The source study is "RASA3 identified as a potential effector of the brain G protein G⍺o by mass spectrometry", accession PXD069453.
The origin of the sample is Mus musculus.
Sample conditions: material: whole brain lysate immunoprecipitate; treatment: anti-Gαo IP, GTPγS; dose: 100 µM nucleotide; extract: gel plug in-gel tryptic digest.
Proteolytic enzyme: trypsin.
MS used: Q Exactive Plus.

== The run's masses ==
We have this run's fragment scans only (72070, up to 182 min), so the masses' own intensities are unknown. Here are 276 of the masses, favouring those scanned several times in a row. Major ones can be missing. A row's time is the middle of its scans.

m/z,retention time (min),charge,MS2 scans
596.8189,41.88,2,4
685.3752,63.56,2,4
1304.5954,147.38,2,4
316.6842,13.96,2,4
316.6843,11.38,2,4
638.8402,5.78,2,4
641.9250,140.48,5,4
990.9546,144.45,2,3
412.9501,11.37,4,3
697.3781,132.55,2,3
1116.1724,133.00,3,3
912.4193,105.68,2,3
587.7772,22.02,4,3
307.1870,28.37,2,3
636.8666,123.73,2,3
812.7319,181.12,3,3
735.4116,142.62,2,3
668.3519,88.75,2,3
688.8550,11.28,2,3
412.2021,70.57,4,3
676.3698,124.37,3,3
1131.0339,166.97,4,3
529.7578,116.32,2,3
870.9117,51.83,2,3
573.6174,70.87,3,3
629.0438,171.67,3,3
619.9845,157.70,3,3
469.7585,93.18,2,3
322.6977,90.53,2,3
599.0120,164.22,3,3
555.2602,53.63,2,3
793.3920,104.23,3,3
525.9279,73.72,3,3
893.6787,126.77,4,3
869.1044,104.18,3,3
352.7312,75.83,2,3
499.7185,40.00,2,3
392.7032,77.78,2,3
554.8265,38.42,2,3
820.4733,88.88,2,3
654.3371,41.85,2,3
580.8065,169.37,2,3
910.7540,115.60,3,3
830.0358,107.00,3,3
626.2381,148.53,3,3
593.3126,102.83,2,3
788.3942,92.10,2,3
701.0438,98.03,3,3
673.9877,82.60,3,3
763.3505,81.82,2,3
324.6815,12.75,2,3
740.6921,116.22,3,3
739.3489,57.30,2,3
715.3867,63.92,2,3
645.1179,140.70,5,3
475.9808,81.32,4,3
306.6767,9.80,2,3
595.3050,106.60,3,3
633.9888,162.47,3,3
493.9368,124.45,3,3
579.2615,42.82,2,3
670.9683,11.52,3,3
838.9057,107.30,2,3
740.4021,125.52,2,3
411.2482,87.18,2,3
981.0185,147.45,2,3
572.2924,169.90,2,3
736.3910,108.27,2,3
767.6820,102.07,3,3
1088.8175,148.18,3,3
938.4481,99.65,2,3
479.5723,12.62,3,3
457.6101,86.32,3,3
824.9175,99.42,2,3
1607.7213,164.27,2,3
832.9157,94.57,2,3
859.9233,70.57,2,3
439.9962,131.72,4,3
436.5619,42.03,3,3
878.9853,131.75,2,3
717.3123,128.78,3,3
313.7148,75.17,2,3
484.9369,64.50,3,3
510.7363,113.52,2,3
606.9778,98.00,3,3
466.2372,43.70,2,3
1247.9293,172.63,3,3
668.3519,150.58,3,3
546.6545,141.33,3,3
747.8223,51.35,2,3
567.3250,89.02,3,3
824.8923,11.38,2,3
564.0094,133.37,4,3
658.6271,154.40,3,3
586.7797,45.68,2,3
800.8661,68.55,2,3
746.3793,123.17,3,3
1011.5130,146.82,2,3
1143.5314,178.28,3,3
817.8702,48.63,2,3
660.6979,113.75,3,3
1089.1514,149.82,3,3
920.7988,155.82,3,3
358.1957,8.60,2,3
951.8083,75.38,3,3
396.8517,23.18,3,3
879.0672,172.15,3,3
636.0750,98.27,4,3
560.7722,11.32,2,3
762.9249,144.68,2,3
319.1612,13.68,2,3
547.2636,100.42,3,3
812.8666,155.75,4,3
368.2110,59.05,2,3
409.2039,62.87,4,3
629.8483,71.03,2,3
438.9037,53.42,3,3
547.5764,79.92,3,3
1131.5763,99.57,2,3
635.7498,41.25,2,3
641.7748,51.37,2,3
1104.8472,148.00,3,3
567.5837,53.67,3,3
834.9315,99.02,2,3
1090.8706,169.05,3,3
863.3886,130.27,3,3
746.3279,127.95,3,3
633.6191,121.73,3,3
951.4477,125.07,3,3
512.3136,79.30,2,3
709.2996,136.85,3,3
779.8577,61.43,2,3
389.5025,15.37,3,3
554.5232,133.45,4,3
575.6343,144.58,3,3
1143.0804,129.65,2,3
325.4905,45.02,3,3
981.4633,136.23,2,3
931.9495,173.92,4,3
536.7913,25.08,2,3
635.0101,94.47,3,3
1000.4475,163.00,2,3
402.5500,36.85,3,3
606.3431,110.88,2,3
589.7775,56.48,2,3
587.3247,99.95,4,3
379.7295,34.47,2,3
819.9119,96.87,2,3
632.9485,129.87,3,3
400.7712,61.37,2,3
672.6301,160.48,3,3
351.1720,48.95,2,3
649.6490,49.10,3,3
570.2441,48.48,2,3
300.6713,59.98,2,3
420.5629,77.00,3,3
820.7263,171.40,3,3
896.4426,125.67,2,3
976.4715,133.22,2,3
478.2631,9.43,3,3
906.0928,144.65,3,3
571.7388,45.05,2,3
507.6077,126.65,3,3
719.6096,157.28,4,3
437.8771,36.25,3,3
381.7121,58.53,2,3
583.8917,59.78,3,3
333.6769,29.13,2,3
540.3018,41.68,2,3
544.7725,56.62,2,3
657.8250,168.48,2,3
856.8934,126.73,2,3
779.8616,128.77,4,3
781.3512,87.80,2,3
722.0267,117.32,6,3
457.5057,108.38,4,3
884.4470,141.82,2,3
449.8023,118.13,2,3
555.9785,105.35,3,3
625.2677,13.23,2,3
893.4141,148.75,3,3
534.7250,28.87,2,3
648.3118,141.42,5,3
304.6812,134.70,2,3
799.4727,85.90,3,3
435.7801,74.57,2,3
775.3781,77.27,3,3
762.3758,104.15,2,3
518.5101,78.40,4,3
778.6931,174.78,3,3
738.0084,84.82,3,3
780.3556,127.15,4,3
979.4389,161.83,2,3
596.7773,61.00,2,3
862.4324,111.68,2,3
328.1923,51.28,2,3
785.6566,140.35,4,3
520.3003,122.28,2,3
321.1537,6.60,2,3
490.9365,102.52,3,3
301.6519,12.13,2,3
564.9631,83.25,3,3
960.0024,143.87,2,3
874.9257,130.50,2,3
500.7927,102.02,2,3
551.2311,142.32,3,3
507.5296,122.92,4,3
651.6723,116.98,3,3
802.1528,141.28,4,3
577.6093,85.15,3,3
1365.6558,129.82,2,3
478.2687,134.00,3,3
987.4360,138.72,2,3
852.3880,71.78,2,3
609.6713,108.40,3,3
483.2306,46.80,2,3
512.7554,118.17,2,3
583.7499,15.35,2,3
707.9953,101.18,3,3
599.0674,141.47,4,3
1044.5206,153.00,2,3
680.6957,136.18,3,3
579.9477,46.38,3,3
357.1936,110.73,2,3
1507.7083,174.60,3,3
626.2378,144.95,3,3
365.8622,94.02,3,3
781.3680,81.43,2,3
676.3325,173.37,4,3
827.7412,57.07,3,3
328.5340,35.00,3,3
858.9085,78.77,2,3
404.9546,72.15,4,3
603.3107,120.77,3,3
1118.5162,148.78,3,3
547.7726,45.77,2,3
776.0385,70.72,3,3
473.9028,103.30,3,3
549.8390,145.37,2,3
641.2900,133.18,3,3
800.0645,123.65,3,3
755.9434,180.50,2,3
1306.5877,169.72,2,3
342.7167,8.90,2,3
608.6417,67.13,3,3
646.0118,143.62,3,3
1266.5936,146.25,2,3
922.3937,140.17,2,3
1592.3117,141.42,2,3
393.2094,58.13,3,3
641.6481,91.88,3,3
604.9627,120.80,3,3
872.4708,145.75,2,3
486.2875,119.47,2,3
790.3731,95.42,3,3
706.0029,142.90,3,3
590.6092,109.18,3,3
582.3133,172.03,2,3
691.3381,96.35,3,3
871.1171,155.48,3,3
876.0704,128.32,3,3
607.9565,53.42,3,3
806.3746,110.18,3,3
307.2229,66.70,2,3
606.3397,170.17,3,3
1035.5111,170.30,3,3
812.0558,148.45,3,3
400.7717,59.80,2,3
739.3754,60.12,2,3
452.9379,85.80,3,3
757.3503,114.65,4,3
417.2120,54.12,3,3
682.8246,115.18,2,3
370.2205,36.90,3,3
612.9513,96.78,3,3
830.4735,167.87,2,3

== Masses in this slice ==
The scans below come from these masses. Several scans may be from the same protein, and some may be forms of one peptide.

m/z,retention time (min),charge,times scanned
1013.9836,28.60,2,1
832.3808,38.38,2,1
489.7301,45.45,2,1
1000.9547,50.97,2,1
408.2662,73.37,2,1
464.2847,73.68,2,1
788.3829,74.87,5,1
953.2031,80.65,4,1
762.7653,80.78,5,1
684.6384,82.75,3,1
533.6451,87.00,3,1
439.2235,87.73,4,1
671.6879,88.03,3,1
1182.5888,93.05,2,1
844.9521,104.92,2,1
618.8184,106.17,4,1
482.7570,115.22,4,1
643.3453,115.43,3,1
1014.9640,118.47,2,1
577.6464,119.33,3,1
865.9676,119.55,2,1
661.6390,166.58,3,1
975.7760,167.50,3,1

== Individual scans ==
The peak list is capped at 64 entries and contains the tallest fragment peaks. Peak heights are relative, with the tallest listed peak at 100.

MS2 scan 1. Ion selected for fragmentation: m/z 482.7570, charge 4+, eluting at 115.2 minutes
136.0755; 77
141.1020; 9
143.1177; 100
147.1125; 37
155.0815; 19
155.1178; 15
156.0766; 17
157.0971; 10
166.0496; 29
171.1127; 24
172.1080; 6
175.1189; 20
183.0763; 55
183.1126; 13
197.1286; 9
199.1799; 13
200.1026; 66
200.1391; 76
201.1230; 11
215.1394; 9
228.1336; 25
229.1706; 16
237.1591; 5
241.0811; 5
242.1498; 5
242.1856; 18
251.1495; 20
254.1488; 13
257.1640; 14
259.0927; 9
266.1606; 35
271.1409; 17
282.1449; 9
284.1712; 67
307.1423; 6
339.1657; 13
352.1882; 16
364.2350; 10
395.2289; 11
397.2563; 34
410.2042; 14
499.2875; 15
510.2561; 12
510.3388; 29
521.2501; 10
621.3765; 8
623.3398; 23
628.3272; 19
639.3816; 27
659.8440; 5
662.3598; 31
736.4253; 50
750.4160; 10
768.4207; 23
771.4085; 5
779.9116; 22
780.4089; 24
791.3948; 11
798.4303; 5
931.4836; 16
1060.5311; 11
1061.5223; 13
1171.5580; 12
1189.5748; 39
Marked peaks: 136.0755 Imm-Y, 143.1177 int. AV-CO, 147.1125 y1, 157.0971 int. VG, 171.1127 int. AV, 172.1080 a2, 183.0763 b2-NH3, 200.1026 b2, 228.1336 int. AVG, 241.0811 int. EE-H2O, 242.1498 int. GAL, 242.1856 int. LK, 251.1495 int. LH, 259.0927 int. EE, 266.1606 y2-H2O, 271.1409 b3, 284.1712 y2, 364.2350 int. LLH, 397.2563 y3, 410.2042 b5-NH3, 510.3388 y4, 621.3765 y5-H2O, 639.3816 y5, 750.4160 y6-H2O, 768.4207 y6, 779.9116 y13++, 780.4089 y13++ 13C, 931.4836 y7, 1060.5311 y8, 1171.5580 y9-H2O, 1189.5748 y9
Top hit: AQAVGALKEEYEELLHK - near certain
From: Myosin phosphatase Rho-interacting protein (Mprip, Q5SWZ5)

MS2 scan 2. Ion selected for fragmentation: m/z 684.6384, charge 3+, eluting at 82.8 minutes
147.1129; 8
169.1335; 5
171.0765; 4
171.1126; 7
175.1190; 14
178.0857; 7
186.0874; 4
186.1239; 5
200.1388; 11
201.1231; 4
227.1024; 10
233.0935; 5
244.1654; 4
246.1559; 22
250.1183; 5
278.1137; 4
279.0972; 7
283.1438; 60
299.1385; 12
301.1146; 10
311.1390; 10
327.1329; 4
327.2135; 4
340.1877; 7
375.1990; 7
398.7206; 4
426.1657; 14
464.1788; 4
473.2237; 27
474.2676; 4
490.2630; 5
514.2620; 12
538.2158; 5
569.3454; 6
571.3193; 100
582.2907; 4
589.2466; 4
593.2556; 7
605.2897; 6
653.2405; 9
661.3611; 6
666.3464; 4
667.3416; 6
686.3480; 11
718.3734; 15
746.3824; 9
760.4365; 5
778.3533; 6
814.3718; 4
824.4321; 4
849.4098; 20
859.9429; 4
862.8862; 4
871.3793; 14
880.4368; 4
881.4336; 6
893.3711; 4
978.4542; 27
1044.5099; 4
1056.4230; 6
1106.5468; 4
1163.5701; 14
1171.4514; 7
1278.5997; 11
Marked peaks: 175.1190 y1, 186.0874 int. AN, 186.1239 int. GK, 246.1559 y2, 250.1183 int. NY-CO, 278.1137 int. NY, 279.0972 int. YD, 283.1438 a2, 301.1146 int. DAN, 311.1390 b2, 375.1990 y3, 426.1657 b3, 464.1788 int. YDAN, 474.2676 y4, 571.3193 y5, 582.2907 y10++, 686.3480 y6, 778.3533 y13++, 849.4098 y7, 871.3793 y15++, 978.4542 y8, 1106.5468 y9, 1163.5701 y10, 1278.5997 y11
Top hit: FYDANYDGKEYDPVEAR - near certain
From: Microtubule-associated protein RP/EB family member 2 (Mapre2, Q8R001)

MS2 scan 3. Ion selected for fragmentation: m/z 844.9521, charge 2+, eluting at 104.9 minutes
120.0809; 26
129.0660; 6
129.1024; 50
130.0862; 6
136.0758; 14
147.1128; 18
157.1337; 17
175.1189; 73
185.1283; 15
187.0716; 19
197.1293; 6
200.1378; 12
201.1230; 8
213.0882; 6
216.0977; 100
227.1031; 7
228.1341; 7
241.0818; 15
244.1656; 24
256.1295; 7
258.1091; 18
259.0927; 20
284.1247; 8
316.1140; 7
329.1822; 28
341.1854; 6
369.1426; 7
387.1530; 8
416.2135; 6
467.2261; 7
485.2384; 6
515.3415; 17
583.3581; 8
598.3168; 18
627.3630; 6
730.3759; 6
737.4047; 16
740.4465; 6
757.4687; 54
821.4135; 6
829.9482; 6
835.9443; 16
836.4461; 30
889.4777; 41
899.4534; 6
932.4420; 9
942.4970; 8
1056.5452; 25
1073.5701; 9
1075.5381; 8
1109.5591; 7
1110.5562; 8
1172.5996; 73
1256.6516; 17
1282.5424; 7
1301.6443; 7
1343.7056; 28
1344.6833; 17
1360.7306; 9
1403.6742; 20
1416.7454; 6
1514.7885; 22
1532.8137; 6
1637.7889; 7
Marked peaks: 157.1337 int. AL-CO, 175.1189 y1, 185.1283 int. AL, 200.1378 int. IN-CO, 201.1230 int. IS, 216.0977 b2, 228.1341 int. IN, 329.1822 b3, 416.2135 b4, 485.2384 b5-H2O, 515.3415 y4, 598.3168 b6-H2O, 627.3630 y5-NH3, 730.3759 b7, 737.4047 y13++, 740.4465 y6-NH3, 757.4687 y6, 835.9443 precursor-H2O++, 836.4461 precursor-H2O++ 13C, 942.4970 y8-NH3, 1056.5452 y9-NH3, 1073.5701 y9, 1256.6516 y11-NH3, 1360.7306 y12, 1514.7885 b14
Top hit: SQISSINSDIEALRR - near certain
From: Myosin phosphatase Rho-interacting protein (Mprip, Q5SWZ5)
Probably mixed in: AGEEEPGEPFEIVER (2+, m/z 844.39): 129.0660 b2, 258.1091 b3, 387.1530 b4, 889.4777 y7, 1075.5381 y9, 1172.5996 y10, 1301.6443 y11

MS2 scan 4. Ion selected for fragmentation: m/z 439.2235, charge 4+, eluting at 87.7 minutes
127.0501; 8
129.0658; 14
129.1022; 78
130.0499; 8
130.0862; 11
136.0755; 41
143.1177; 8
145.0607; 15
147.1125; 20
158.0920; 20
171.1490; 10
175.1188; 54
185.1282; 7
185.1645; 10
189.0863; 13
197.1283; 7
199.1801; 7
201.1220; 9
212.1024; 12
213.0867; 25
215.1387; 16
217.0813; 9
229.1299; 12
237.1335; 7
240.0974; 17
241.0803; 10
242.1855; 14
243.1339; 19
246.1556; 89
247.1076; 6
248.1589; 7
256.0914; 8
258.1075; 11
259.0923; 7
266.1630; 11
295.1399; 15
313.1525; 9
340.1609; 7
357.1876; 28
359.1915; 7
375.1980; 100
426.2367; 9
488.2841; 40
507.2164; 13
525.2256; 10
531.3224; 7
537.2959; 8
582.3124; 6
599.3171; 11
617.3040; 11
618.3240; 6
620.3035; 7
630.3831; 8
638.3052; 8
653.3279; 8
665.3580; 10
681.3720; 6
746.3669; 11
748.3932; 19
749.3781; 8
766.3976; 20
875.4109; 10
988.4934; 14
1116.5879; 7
Marked peaks: 127.0501 b2-H2O, 145.0607 b2, 158.0920 y1-NH3, 175.1188 y1, 189.0863 int. SE-CO, 215.1387 int. LE-CO, 217.0813 int. SE, 229.1299 y2-NH3, 237.1335 int. VH, 240.0974 int. EQ-H2O, 241.0803 int. EE-H2O, 242.1855 int. KL, 243.1339 int. LE, 246.1556 y2, 256.0914 b3-H2O, 258.1075 int. EQ, 259.0923 int. EE, 266.1630 int. HK, 357.1876 y3-H2O, 375.1980 y3, 488.2841 y4, 599.3171 y5-H2O, 618.3240 y10-H2O++, 746.3669 y6, 875.4109 y7, 988.4934 y8, 1116.5879 y9
Top hit: GSEQVHKLEEELEAR - near certain
From: Myosin phosphatase Rho-interacting protein (Mprip, Q5SWZ5)

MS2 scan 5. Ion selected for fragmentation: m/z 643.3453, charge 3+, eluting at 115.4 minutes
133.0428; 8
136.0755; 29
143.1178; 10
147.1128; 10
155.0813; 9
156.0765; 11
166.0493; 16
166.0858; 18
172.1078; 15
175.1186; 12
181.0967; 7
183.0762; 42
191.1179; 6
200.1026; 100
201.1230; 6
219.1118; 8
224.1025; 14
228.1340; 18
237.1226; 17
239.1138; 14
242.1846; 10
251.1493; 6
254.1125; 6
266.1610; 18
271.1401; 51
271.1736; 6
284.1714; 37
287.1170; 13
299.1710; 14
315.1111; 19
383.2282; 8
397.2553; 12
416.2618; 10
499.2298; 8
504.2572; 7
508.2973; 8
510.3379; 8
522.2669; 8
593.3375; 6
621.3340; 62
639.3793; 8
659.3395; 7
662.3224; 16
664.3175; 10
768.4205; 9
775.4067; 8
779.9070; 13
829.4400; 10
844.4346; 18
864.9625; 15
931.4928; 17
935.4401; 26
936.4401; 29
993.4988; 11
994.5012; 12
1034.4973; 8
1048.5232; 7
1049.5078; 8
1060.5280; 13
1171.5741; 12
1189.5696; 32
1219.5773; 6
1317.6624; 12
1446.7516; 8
Same neutral mass as scan 1, at another charge and at about the same time. Recurring here: that scan's y3, y4, y5, y6, y7, y8, y9 and y13++.
Marked peaks: 136.0755 Imm-Y, 147.1128 y1, 172.1078 a2, 183.0762 b2-NH3, 200.1026 b2, 228.1340 int. AVG, 242.1846 int. LK, 251.1493 int. LH, 254.1125 b3-NH3, 266.1610 y2-H2O, 271.1401 b3, 284.1714 y2, 299.1710 int. QAV, 397.2553 y3, 510.3379 y4, 593.3375 b7-H2O, 639.3793 y5, 659.3395 y10++, 768.4205 y6, 779.9070 y13++, 829.4400 y14++, 864.9625 y15++, 931.4928 y7, 1060.5280 y8, 1171.5741 y9-H2O, 1189.5696 y9, 1317.6624 y10
Top hit: AQAVGALKEEYEELLHK - near certain
From: Myosin phosphatase Rho-interacting protein (Mprip, Q5SWZ5)

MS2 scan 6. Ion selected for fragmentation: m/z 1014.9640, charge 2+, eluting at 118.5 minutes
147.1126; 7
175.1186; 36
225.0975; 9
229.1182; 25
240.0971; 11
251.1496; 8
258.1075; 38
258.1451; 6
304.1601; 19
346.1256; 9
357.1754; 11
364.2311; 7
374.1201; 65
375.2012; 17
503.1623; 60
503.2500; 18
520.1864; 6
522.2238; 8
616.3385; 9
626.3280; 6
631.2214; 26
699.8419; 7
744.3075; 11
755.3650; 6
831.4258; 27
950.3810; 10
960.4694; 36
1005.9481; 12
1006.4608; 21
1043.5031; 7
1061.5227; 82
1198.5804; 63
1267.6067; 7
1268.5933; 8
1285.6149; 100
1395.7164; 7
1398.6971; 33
Marked peaks: 175.1186 y1, 225.0975 int. SH, 229.1182 int. VE, 240.0971 int. EQ-H2O, 258.1075 int. EQ, 304.1601 y2, 346.1256 a3, 357.1754 int. VEQ, 374.1201 b3, 375.2012 y3, 503.1623 b4, 503.2500 y4, 616.3385 y5, 631.2214 b5, 699.8419 y12++, 744.3075 b6, 755.3650 y13-NH3++, 831.4258 y7, 950.3810 b8-H2O, 960.4694 y8, 1005.9481 precursor-H2O++, 1006.4608 precursor-NH3++, 1043.5031 y9-H2O, 1061.5227 y9, 1198.5804 y10, 1267.6067 y11-H2O, 1268.5933 y11-NH3, 1285.6149 y11, 1398.6971 y12
Top hit: C[Pyro-carbamidomethyl]MVEQLSHTENTLQAER - likely
From: Myosin phosphatase Rho-interacting protein (Mprip, Q5SWZ5), if the peptide is right

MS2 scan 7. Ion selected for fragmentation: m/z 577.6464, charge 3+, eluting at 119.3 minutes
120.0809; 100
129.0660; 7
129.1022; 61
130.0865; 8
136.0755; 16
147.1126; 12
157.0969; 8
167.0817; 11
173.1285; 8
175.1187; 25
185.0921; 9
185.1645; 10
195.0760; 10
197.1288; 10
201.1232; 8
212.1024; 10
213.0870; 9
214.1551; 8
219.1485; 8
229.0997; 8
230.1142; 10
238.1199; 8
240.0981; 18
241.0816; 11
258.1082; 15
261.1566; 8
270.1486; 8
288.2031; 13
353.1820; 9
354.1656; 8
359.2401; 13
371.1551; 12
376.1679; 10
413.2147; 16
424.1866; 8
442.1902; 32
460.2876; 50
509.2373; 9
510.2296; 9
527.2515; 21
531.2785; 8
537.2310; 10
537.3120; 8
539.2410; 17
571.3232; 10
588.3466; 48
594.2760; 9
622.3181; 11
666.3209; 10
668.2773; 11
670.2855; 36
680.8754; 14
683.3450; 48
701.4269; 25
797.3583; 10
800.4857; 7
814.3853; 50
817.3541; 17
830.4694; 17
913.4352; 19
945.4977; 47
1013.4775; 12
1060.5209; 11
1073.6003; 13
Marked peaks: 175.1187 y1, 230.1142 a2, 240.0981 b2-H2O, 241.0816 b2-NH3, 258.1082 b2, 288.2031 y2, 353.1820 b3-H2O, 354.1656 b3-NH3, 359.2401 y3, 460.2876 y4, 571.3232 y5-NH3, 588.3466 y5, 680.8754 y12++, 701.4269 y6, 830.4694 y7, 945.4977 y8, 1013.4775 b9-NH3, 1073.6003 y9
Top hit: QEISSLKDELQTALR - near certain
From: Myosin phosphatase Rho-interacting protein (Mprip, Q5SWZ5)

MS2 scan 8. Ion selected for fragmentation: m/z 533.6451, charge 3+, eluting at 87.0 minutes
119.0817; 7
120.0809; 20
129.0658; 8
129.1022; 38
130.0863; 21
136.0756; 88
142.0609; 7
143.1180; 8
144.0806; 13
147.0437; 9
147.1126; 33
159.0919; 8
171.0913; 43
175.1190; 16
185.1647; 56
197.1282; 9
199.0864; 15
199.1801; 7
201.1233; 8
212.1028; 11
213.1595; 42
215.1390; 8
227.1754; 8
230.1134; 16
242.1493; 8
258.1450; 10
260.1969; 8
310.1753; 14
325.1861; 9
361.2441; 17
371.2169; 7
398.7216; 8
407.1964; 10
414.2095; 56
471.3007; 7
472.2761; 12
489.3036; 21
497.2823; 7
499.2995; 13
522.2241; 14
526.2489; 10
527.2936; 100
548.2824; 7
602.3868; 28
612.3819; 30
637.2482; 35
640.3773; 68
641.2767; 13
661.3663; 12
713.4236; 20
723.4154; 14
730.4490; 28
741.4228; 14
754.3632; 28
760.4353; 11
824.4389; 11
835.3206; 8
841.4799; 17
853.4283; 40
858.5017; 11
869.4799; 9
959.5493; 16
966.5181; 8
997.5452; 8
Marked peaks: 129.1022 y1-H2O, 130.0863 y1-NH3, 147.1126 y1, 197.1282 int. IT-H2O, 199.1801 int. LI-CO, 212.1028 int. TQ-H2O, 215.1390 int. IT, 227.1754 int. LI, 230.1134 int. TQ, 242.1493 int. QI, 260.1969 y2, 361.2441 y3, 371.2169 b6++, 414.2095 b3, 472.2761 y4-NH3, 489.3036 y4, 499.2995 a4, 527.2936 b4, 602.3868 y5, 612.3819 a5, 640.3773 b5, 661.3663 b11-H2O++, 713.4236 y6-NH3, 723.4154 b6-H2O, 730.4490 y6, 741.4228 b6, 841.4799 y7-NH3, 858.5017 y7, 869.4799 b7, 959.5493 y8, 997.5452 b8
Top hit: RQELITQQIQTLK - near certain
From: Myosin phosphatase Rho-interacting protein (Mprip, Q5SWZ5)

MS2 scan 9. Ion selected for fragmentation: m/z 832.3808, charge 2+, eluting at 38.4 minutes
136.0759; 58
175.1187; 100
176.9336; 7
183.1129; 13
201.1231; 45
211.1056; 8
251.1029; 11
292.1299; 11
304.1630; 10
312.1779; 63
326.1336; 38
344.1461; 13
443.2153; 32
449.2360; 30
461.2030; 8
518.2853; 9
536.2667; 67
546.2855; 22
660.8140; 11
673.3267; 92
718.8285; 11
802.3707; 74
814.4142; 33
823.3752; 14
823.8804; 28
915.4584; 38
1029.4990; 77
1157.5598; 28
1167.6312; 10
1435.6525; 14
Marked peaks: 136.0759 Imm-Y, 175.1187 y1, 201.1231 a2, 211.1056 b2-H2O, 292.1299 int. YQ, 312.1779 y2, 326.1336 b3-H2O, 344.1461 b3, 449.2360 y3, 536.2667 y4, 660.8140 y10++, 673.3267 y5, 802.3707 y6, 823.3752 precursor-H2O++, 823.8804 precursor-NH3++, 915.4584 y7, 1029.4990 y8, 1157.5598 y9, 1435.6525 y11
Top hit: EVDYQNLEHSHHR - near certain
From: Myosin phosphatase Rho-interacting protein (Mprip, Q5SWZ5)

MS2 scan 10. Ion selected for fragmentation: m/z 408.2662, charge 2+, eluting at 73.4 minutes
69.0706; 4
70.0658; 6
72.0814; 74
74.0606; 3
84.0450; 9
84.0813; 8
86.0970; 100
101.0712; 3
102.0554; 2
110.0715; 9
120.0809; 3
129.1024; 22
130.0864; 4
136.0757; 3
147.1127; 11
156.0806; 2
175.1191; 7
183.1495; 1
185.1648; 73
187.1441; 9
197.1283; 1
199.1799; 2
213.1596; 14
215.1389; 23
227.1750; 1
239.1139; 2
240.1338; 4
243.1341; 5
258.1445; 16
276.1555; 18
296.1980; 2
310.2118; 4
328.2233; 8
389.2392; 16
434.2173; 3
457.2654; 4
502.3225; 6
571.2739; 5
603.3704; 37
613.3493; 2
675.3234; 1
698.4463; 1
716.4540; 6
Marked peaks: 72.0814 Imm-V, 74.0606 Imm-T, 84.0450 Imm-E-H2O, 84.0813 Imm-K-NH3, 86.0970 Imm-L/I, 102.0554 Imm-E, 129.1024 y1-H2O, 130.0864 y1-NH3, 147.1127 y1, 185.1648 a2, 187.1441 int. IT-CO, 197.1283 int. IT-H2O, 199.1799 int. LI-CO, 213.1596 b2, 215.1389 int. IT, 227.1750 int. LI, 243.1341 int. IE, 258.1445 y2-H2O, 276.1555 y2, 296.1980 b3-H2O, 310.2118 int. ITL-H2O, 328.2233 int. ITL, 389.2392 y3, 457.2654 int. TLIE, 502.3225 y4, 603.3704 y5, 698.4463 y6-H2O, 716.4540 y6
Top hit: VITLIEK - toss-up; else VLTLIEK - toss-up
Leucine and isoleucine cannot be told apart here.
From: Myosin phosphatase Rho-interacting protein (Mprip, Q5SWZ5)

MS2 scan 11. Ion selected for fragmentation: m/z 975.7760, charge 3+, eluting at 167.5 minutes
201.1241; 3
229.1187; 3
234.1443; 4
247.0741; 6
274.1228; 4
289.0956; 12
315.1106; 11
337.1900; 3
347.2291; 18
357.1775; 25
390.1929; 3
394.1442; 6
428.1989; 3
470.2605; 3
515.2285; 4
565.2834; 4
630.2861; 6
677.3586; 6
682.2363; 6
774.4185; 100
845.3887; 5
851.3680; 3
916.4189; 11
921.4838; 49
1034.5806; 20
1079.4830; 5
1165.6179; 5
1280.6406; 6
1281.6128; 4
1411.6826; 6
Marked peaks: 201.1241 a2, 229.1187 b2, 247.0741 int. MD, 274.1228 int. LC[Carbamidomethyl], 289.0956 int. C[Carbamidomethyl]Q, 315.1106 int. PGC[Carbamidomethyl], 347.2291 y3, 357.1775 b3, 394.1442 int. FMD, 428.1989 int. PGC[Carbamidomethyl]I, 470.2605 b4, 515.2285 int. PGC[Carbamidomethyl]IS, 630.2861 b5, 677.3586 y6, 774.4185 y7, 845.3887 b8, 916.4189 b9, 921.4838 y8, 1034.5806 y9, 1079.4830 b10, 1165.6179 y10, 1280.6406 y11, 1411.6826 y12
Top hit: VEQLC[Carbamidomethyl]SGAAYC[Carbamidomethyl]QFMDMLFPGC[Carbamidomethyl]ISLK - near certain
From: Microtubule-associated protein RP/EB family member 2 (Mapre2, Q8R001)

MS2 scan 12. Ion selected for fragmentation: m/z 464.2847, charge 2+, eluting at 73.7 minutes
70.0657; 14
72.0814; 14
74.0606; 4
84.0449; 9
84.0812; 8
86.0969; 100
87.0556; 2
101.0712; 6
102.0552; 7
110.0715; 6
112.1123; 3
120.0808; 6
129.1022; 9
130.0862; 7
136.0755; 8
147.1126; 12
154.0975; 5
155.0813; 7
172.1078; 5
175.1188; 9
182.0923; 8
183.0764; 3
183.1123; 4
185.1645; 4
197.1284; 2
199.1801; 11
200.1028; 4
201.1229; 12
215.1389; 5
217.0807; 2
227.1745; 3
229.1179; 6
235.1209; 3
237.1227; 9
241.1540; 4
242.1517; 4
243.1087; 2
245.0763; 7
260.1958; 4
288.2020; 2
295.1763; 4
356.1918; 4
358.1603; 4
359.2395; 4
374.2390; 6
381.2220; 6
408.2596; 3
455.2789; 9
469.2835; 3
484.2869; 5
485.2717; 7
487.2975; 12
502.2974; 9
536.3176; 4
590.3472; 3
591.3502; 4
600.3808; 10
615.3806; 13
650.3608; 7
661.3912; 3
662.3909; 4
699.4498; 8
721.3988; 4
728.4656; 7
Marked peaks: 84.0449 Imm-Q-NH3, 84.0812 Imm-K-NH3, 86.0969 Imm-L/I, 87.0556 Imm-N, 101.0712 a1, 129.1022 y1-H2O, 130.0862 y1-NH3, 147.1126 y1, 172.1078 a2, 182.0923 b2-H2O, 183.0764 b2-NH3, 199.1801 int. LL-CO, 200.1028 b2, 227.1745 int. LL, 242.1517 int. LQ, 243.1087 int. QN, 260.1958 y2, 295.1763 b3-H2O, 356.1918 int. LQN, 374.2390 y3, 408.2596 b4-H2O, 455.2789 precursor-H2O++, 484.2869 y4-H2O, 485.2717 y4-NH3, 502.2974 y4, 536.3176 b5-H2O, 615.3806 y5, 650.3608 b6-H2O, 728.4656 y6
Top hit: QALLQNLK - near certain
From: Myosin phosphatase Rho-interacting protein (Mprip, Q5SWZ5)

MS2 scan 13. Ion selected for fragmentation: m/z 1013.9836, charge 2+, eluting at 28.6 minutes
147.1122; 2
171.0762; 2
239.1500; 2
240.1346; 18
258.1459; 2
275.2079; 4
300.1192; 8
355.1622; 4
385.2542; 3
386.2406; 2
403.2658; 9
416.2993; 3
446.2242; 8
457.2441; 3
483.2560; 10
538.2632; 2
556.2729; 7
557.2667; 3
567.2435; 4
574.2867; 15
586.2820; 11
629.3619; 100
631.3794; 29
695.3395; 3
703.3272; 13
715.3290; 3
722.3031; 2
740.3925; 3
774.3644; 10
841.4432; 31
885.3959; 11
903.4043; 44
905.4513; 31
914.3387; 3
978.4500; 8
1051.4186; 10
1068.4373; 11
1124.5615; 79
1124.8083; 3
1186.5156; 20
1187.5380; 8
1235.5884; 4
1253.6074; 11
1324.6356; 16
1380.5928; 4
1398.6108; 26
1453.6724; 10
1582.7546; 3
Marked peaks: 147.1122 y1, 171.0762 b2-H2O, 240.1346 int. EK-H2O, 258.1459 int. EK, 275.2079 y2, 300.1192 b3-H2O, 355.1622 int. PEQ, 385.2542 y3-H2O, 386.2406 y3-NH3, 403.2658 y3, 446.2242 b4, 457.2441 int. KQEA, 483.2560 int. PEQK, 556.2729 b5-H2O, 567.2435 int. PDPEQ, 574.2867 b5, 629.3619 y5, 695.3395 int. PDPEQK, 703.3272 b6, 774.3644 b7, 841.4432 y7, 885.3959 b8-H2O, 903.4043 b8, 1124.5615 y10, 1186.5156 b11, 1235.5884 y11-H2O, 1253.6074 y11, 1324.6356 y12, 1380.5928 b13-H2O, 1398.6108 b13, 1453.6724 y13
Top hit: STEKQEAEPGEPDPEQKK - near certain
From: Myosin phosphatase Rho-interacting protein (Mprip, Q5SWZ5)

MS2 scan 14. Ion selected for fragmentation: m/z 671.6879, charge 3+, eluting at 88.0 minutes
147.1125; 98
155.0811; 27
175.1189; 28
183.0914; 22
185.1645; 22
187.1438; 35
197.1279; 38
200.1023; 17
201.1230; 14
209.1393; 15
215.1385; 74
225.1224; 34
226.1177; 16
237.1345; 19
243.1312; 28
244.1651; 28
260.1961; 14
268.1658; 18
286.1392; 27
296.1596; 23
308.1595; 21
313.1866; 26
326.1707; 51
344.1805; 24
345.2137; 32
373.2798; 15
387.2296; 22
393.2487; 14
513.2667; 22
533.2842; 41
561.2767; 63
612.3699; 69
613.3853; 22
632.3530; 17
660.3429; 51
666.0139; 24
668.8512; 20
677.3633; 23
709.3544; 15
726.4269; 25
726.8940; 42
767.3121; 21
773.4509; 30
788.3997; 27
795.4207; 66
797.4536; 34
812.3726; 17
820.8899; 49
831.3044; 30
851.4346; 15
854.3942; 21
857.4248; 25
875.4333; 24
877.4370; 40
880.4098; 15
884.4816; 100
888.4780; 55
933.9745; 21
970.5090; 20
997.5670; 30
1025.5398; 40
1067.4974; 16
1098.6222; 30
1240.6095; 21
Marked peaks: 147.1125 y1, 187.1438 y3++, 197.1279 a2, 200.1023 int. AQ, 201.1230 int. SL, 209.1393 int. HV-CO, 225.1224 b2, 237.1345 int. HV, 260.1961 y2, 268.1658 a3, 296.1596 b3, 313.1866 int. LAQ, 373.2798 y3, 387.2296 y6++, 513.2667 y8++, 533.2842 a5, 561.2767 b5, 632.3530 a6, 660.3429 b6, 666.0139 precursor-NH3+++, 668.8512 y11-NH3++, 677.3633 y11++, 726.8940 y12++, 773.4509 y6, 788.3997 b7, 795.4207 y13++, 812.3726 b14-NH3++, 820.8899 b14++, 857.4248 b8-H2O, 875.4333 b8, 877.4370 b15++, 888.4780 y7, 933.9745 b16++, 970.5090 b9-H2O, 1025.5398 y8, 1240.6095 b11
Top hit: [Gln->pyro-Glu]-QLAQHVQSLHDERDLIK - near certain
From: Myosin phosphatase Rho-interacting protein (Mprip, Q5SWZ5)

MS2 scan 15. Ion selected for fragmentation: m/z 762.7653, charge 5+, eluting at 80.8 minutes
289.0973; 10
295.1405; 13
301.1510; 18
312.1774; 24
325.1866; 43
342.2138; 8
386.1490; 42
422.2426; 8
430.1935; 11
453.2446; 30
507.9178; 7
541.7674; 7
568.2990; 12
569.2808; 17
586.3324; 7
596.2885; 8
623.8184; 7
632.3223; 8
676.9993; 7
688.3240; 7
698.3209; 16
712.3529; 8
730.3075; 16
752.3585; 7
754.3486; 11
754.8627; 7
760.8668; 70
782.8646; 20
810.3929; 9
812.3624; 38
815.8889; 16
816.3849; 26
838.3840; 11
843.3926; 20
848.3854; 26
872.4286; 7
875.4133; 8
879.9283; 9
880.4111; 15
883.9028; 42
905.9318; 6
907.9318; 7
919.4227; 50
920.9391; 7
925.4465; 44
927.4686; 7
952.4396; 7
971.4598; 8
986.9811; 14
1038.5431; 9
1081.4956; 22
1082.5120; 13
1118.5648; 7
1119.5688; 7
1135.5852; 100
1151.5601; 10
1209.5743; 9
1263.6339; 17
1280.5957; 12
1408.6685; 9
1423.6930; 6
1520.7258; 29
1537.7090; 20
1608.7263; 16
Marked peaks: 289.0973 int. C[Carbamidomethyl]Q, 301.1510 b3, 312.1774 y2, 325.1866 int. PVQ, 386.1490 int. QPC[Carbamidomethyl], 430.1935 b4, 453.2446 int. PVQQ, 568.2990 y9++, 569.2808 y4, 596.2885 int. PC[Carbamidomethyl]QPI, 623.8184 y10-NH3++, 632.3223 y10++, 698.3209 y5, 752.3585 y12-NH3++, 754.3486 b13++, 760.8668 y12++, 782.8646 b14++, 812.3624 y6, 815.8889 y13-H2O++, 816.3849 y13-NH3++, 848.3854 b15++, 879.9283 y14-H2O++, 880.4111 y14-NH3++, 883.9028 b16++, 919.4227 b17++, 925.4465 y7, 986.9811 y16++, 1038.5431 y8, 1081.4956 b9, 1118.5648 y9-NH3, 1119.5688 y9-NH3 13C, 1135.5852 y9, 1263.6339 y10, 1520.7258 y12
Top hit: TQAEQEKEHPIESGMAAPVQQPC[Carbamidomethyl]QPILNEQEHR - near certain
From: Myosin phosphatase Rho-interacting protein (Mprip, Q5SWZ5)

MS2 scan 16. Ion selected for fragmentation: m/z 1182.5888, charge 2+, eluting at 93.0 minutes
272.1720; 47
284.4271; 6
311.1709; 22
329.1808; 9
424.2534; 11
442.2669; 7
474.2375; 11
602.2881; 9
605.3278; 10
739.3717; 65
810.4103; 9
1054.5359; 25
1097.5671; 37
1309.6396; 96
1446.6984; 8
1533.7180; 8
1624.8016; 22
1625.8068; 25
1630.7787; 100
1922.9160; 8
Marked peaks: 272.1720 y2, 311.1709 b4-H2O, 329.1808 b4, 424.2534 b5-H2O, 442.2669 b5, 605.3278 b6, 739.3717 y7, 810.4103 y8, 1054.5359 b10, 1097.5671 y11, 1309.6396 y13, 1446.6984 y14, 1533.7180 y15, 1624.8016 b16, 1625.8068 b16 13C, 1630.7787 y16
Top hit: GALSLYQPSHPDSSLAPGPSEPR as its M+1 isotope - near certain
From: Myosin phosphatase Rho-interacting protein (Mprip, Q5SWZ5)

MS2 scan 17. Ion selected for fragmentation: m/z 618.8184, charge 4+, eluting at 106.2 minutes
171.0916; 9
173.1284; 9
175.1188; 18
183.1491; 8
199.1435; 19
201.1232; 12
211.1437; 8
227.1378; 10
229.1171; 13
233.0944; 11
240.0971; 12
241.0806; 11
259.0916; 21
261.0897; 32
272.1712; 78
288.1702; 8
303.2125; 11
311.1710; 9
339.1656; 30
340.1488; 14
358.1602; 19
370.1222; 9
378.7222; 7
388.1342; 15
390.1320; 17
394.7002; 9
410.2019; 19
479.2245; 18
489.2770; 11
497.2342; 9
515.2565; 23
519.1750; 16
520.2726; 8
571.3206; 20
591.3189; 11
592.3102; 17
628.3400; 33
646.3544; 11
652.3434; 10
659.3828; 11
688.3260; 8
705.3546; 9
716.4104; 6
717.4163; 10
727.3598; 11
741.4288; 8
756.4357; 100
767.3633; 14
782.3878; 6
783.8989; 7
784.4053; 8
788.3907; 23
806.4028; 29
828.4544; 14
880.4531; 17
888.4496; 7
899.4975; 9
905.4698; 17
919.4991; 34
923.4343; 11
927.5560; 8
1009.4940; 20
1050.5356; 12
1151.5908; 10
Marked peaks: none made
Top hit: not identified

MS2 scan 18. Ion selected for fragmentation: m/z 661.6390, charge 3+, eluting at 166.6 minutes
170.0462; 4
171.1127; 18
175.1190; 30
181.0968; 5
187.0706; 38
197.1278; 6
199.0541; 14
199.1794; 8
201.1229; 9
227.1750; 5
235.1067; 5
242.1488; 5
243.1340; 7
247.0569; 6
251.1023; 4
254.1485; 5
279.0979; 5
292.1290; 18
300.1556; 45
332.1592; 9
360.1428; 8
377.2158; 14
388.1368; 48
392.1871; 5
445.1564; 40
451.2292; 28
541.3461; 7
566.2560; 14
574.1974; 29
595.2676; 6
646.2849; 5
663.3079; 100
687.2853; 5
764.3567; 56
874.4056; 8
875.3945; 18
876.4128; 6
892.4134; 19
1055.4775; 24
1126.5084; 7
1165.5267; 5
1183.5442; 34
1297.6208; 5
Marked peaks: 171.1127 int. LG, 175.1190 y1, 187.0706 int. GE, 199.1794 int. IL-CO, 227.1750 int. IL, 235.1067 int. AY, 242.1488 int. LGA, 243.1340 int. EI, 247.0569 a2, 292.1290 int. YQ, 300.1556 int. LGE, 332.1592 y5++, 360.1428 a3, 388.1368 b3, 445.1564 b4, 451.2292 y3, 566.2560 y4, 574.1974 b5, 646.2849 y5-NH3, 663.3079 y5, 687.2853 b6, 764.3567 y6, 874.4056 y7-H2O, 875.3945 y7-NH3, 892.4134 y7, 1055.4775 y8, 1126.5084 y9, 1165.5267 y10-H2O, 1183.5442 y10
Top hit: C[Pyro-carbamidomethyl]MLGEILGAYQTPDFER - likely
From: Myosin phosphatase Rho-interacting protein (Mprip, Q5SWZ5), if the peptide is right

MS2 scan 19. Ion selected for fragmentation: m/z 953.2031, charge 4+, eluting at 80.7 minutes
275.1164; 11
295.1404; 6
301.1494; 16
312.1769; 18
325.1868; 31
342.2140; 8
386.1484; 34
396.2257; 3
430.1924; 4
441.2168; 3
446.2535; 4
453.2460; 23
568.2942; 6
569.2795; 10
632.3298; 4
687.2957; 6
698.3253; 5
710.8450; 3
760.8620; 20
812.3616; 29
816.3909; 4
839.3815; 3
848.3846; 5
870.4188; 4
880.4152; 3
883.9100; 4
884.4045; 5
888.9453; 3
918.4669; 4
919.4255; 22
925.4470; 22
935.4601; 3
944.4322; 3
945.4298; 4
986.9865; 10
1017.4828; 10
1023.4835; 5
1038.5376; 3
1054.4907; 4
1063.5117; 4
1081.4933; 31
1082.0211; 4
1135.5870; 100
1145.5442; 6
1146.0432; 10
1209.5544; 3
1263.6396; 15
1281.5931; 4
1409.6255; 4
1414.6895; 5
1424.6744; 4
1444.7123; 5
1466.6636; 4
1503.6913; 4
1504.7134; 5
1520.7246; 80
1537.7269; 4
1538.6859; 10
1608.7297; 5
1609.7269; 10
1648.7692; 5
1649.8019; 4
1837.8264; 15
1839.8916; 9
Same neutral mass as scan 15, in a different charge state and at about the same time. Shared peaks include scan 15's y8, y9, y9++, y10, y10++, y12, y12++ and y16++.
Marked peaks: 301.1494 b3, 312.1769 y2, 325.1868 int. PVQ, 386.1484 int. QPC[Carbamidomethyl], 396.2257 int. APVQ, 430.1924 b4, 441.2168 y3, 453.2460 int. PVQQ, 568.2942 y9++, 569.2795 y4, 632.3298 y10++, 687.2957 b6, 698.3253 y5, 710.8450 b12++, 760.8620 y12++, 812.3616 y6, 816.3909 y13-NH3++, 839.3815 b15-H2O++, 848.3846 b15++, 880.4152 y14-NH3++, 883.9100 b16++, 884.4045 b16++ 13C, 919.4255 b17++, 925.4470 y7, 944.4322 b8, 986.9865 y16++, 1017.4828 b19++, 1038.5376 y8, 1081.4933 b9, 1135.5870 y9, 1145.5442 b21++, 1146.0432 b21++ 13C, 1263.6396 y10, 1424.6744 y25-H2O++, 1503.6913 y12-NH3, 1520.7246 y12, 1648.7692 y13, 1837.8264 b17
Top hit: TQAEQEKEHPIESGMAAPVQQPC[Carbamidomethyl]QPILNEQEHR - near certain
From: Myosin phosphatase Rho-interacting protein (Mprip, Q5SWZ5)

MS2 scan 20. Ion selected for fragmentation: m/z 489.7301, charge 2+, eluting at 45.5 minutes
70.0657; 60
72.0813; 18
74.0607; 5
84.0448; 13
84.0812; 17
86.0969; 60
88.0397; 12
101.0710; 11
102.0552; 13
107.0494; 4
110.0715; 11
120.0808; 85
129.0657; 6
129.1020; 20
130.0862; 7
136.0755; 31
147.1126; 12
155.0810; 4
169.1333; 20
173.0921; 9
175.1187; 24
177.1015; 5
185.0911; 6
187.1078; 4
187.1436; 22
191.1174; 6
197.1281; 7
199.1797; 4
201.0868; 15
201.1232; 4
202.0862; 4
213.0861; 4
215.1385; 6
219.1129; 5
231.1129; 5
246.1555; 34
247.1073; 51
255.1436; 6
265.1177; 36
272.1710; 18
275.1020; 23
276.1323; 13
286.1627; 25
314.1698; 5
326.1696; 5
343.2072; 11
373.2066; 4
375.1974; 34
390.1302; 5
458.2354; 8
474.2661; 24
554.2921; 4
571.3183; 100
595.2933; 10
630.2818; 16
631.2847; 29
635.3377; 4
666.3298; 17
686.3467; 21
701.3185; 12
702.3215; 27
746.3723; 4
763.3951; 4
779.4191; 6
Compared with scan 2, this peptide measures about 1073.45 Da lighter. The peaks in common include scan 2's y1, y2, y3, y4, y5 and y6.
Marked peaks: 70.0657 Imm-P, 72.0813 Imm-V, 84.0448 Imm-E-H2O, 88.0397 Imm-D, 102.0552 a1, 136.0755 Imm-Y, 169.1333 int. PV-CO, 173.0921 int. EA-CO, 175.1187 y1, 185.0911 int. DP-CO, 197.1281 int. PV, 201.0868 int. EA, 213.0861 int. DP, 246.1555 y2, 265.1177 a2, 275.1020 b2-H2O, 286.1627 y5++, 326.1696 int. PVE, 375.1974 y3, 390.1302 b3-H2O, 474.2661 y4, 554.2921 y5-NH3, 571.3183 y5, 686.3467 y6
Top hit: EYDPVEAR - near certain
From: Microtubule-associated protein RP/EB family member 2 (Mapre2, Q8R001)

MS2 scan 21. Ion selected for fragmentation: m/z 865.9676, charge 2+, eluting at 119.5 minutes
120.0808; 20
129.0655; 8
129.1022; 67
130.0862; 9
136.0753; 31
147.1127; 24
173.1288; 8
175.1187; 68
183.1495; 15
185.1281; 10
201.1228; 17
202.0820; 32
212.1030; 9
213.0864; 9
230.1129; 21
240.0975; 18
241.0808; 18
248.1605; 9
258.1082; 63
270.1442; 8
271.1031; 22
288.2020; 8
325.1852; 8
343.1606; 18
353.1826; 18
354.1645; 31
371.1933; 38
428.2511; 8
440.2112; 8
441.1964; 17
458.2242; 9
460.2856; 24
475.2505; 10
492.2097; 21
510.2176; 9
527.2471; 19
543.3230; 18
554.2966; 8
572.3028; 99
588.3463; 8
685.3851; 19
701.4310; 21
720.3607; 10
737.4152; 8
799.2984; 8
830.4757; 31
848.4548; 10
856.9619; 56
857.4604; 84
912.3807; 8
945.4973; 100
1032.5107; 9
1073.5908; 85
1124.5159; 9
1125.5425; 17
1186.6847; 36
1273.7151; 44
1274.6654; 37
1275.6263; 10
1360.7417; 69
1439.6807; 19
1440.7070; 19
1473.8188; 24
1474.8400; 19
Same neutral mass as scan 7, at another charge and at about the same time. Shared peaks include that scan's y1, y2, y4, y5, y6, y7, y8 and y9.
Marked peaks: 173.1288 int. IS-CO, 175.1187 y1, 185.1281 int. AL, 201.1228 int. IS, 230.1129 a2, 240.0975 b2-H2O, 241.0808 b2-NH3, 258.1082 b2, 288.2020 y2, 353.1826 b3-H2O, 354.1645 b3-NH3, 371.1933 b3, 440.2112 b4-H2O, 441.1964 b4-NH3, 458.2242 b4, 460.2856 y4, 527.2471 b5-H2O, 572.3028 b10++, 588.3463 y5, 701.4310 y6, 737.4152 y13++, 830.4757 y7, 856.9619 precursor-H2O++, 857.4604 precursor-NH3++, 945.4973 y8, 1073.5908 y9, 1186.6847 y10, 1273.7151 y11, 1360.7417 y12, 1473.8188 y13
Top hit: QEISSLKDELQTALR - near certain
From: Myosin phosphatase Rho-interacting protein (Mprip, Q5SWZ5)

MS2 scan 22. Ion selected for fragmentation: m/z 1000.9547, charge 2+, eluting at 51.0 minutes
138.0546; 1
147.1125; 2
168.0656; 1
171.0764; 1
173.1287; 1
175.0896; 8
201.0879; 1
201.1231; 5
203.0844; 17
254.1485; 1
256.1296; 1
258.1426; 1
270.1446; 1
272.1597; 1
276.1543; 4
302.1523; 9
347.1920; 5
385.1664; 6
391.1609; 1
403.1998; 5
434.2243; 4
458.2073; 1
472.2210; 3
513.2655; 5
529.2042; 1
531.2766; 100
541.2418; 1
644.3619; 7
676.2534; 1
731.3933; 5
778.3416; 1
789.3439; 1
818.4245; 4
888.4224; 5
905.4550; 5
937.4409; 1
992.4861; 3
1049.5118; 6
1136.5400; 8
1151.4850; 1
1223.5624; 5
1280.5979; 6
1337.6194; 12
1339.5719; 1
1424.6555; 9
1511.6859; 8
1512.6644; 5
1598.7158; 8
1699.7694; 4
Marked peaks: 147.1125 y1, 173.1287 int. VT-CO, 175.0896 a2, 201.0879 int. AE, 201.1231 int. VT, 203.0844 b2, 254.1485 int. AVT-H2O, 256.1296 int. PSA, 258.1426 y2-H2O, 272.1597 int. AVT, 276.1543 y2, 302.1523 b3, 347.1920 y3, 403.1998 b4, 434.2243 y4, 472.2210 b5-H2O, 513.2655 y5-H2O, 531.2766 y5, 644.3619 y6, 731.3933 y7, 778.3416 b9, 818.4245 y8, 888.4224 y9-NH3, 905.4550 y9, 992.4861 y10, 1049.5118 y11, 1136.5400 y12, 1223.5624 y13, 1280.5979 y14, 1337.6194 y15, 1424.6555 y16, 1511.6859 y17, 1598.7158 y18, 1699.7694 y19
Top hit: MAVTSSSGGSSGSSSSIPSAEK - near certain
From: Myosin phosphatase Rho-interacting protein (Mprip, Q5SWZ5)

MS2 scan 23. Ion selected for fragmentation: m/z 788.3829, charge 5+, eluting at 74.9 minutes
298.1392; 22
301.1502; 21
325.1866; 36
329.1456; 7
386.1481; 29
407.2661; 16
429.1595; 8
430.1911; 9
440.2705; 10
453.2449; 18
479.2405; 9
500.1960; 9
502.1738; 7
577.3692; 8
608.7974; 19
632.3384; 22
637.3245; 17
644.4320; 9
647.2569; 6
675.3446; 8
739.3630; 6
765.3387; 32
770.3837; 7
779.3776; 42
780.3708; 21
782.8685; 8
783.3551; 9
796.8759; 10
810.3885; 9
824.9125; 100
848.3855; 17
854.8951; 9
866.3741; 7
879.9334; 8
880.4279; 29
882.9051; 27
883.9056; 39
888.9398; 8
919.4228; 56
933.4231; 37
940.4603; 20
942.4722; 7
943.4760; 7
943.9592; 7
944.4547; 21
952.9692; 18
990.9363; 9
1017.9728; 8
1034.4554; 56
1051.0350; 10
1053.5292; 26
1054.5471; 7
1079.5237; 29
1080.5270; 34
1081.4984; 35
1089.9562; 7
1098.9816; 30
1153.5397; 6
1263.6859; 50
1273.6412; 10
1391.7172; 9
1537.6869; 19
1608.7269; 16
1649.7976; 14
Against scan 15, this peptide measures about 128.09 Da heavier. The peaks in common include that scan's b3, b4, b9, b14++, b15++, b16++ and b17++. Shifted by that mass, divided by the ion's charge: scan 15's y2 to 440.2705 (y3 here), y6 to 940.4603 (y7 here), y7 to 1053.5292 (y8 here), y9 to 1263.6859 (y10 here), y9++ to 632.3384 (y10++ here).
Marked peaks: 301.1502 b3, 325.1866 int. PVQ, 329.1456 int. QAE, 386.1481 int. QPC[Carbamidomethyl], 430.1911 b4, 440.2705 y3, 453.2449 int. PVQQ, 632.3384 y10++, 637.3245 b11-H2O++, 782.8685 b14++, 824.9125 y13++, 848.3855 b15++, 879.9334 y14-H2O++, 880.4279 y14-NH3++, 883.9056 b16++, 888.9398 y14++, 919.4228 b17++, 940.4603 y7, 943.9592 y15-H2O++, 944.4547 y15-NH3++, 952.9692 y15++, 1051.0350 y17++, 1053.5292 y8, 1081.4984 b9, 1263.6859 y10, 1273.6412 b11-H2O, 1391.7172 y11
Top hit: TQAEQEKEHPIESGMAAPVQQPC[Carbamidomethyl]QPILNEQEHRK - very likely
From: Myosin phosphatase Rho-interacting protein (Mprip, Q5SWZ5)
Probably mixed in: APESDTGDEDQDQERDAVFLK (3+, m/z 789.02): 298.1392 b3, 407.2661 y3, 500.1960 b5, 577.3692 y5

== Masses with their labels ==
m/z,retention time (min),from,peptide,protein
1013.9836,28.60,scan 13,STEKQEAEPGEPDPEQKK,Mprip
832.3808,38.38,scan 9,EVDYQNLEHSHHR,Mprip
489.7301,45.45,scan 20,EYDPVEAR,Mapre2
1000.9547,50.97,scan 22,MAVTSSSGGSSGSSSSIPSAEK,Mprip
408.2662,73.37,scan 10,VITLIEK (I or L uncertain),Mprip
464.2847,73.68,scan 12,QALLQNLK,Mprip
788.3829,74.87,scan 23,TQAEQEKEHPIESGMAAPVQQPC[Carbamidomethyl]QPILNEQEHRK,Mprip
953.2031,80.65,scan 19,TQAEQEKEHPIESGMAAPVQQPC[Carbamidomethyl]QPILNEQEHR,Mprip
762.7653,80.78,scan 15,TQAEQEKEHPIESGMAAPVQQPC[Carbamidomethyl]QPILNEQEHR,Mprip
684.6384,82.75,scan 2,FYDANYDGKEYDPVEAR,Mapre2
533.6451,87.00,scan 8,RQELITQQIQTLK,Mprip
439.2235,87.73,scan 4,GSEQVHKLEEELEAR,Mprip
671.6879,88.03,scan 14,[Gln->pyro-Glu]-QLAQHVQSLHDERDLIK,Mprip
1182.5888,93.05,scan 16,GALSLYQPSHPDSSLAPGPSEPR as its M+1 isotope,Mprip
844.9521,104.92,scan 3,SQISSINSDIEALRR,Mprip
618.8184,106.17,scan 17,unlabelled,-
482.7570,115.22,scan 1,AQAVGALKEEYEELLHK,Mprip
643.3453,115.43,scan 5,AQAVGALKEEYEELLHK,Mprip
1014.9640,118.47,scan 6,C[Pyro-carbamidomethyl]MVEQLSHTENTLQAER (uncertain),"Mprip, if the peptide is right"
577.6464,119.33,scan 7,QEISSLKDELQTALR,Mprip
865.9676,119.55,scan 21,QEISSLKDELQTALR,Mprip
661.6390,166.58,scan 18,C[Pyro-carbamidomethyl]MLGEILGAYQTPDFER (uncertain),"Mprip, if the peptide is right"
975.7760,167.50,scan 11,VEQLC[Carbamidomethyl]SGAAYC[Carbamidomethyl]QFMDMLFPGC[Carbamidomethyl]ISLK,Mapre2

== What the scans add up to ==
- Scans 1, 3, 4, 5, 7, 8, 9, 10, 12, 13, 14, 15, 16, 19, 21, 22 and 23: 14 peptides of Myosin phosphatase Rho-interacting protein (Mprip, Q5SWZ5). These scans cover residues 175-196, 473-490, 715-727, 879-886, 920-934, 940-956, 984-996, 1370-1403, 1724-1740, 1748-1754, 1873-1895, 2024-2038 and 2149-2163 of its 2269 residues. Scans 6 and 18 may belong here too.
- Scans 2, 11 and 20: 3 peptides of Microtubule-associated protein RP/EB family member 2 (Mapre2, Q8R001). These scans cover residues 77-101 and 156-172 of its 326 residues.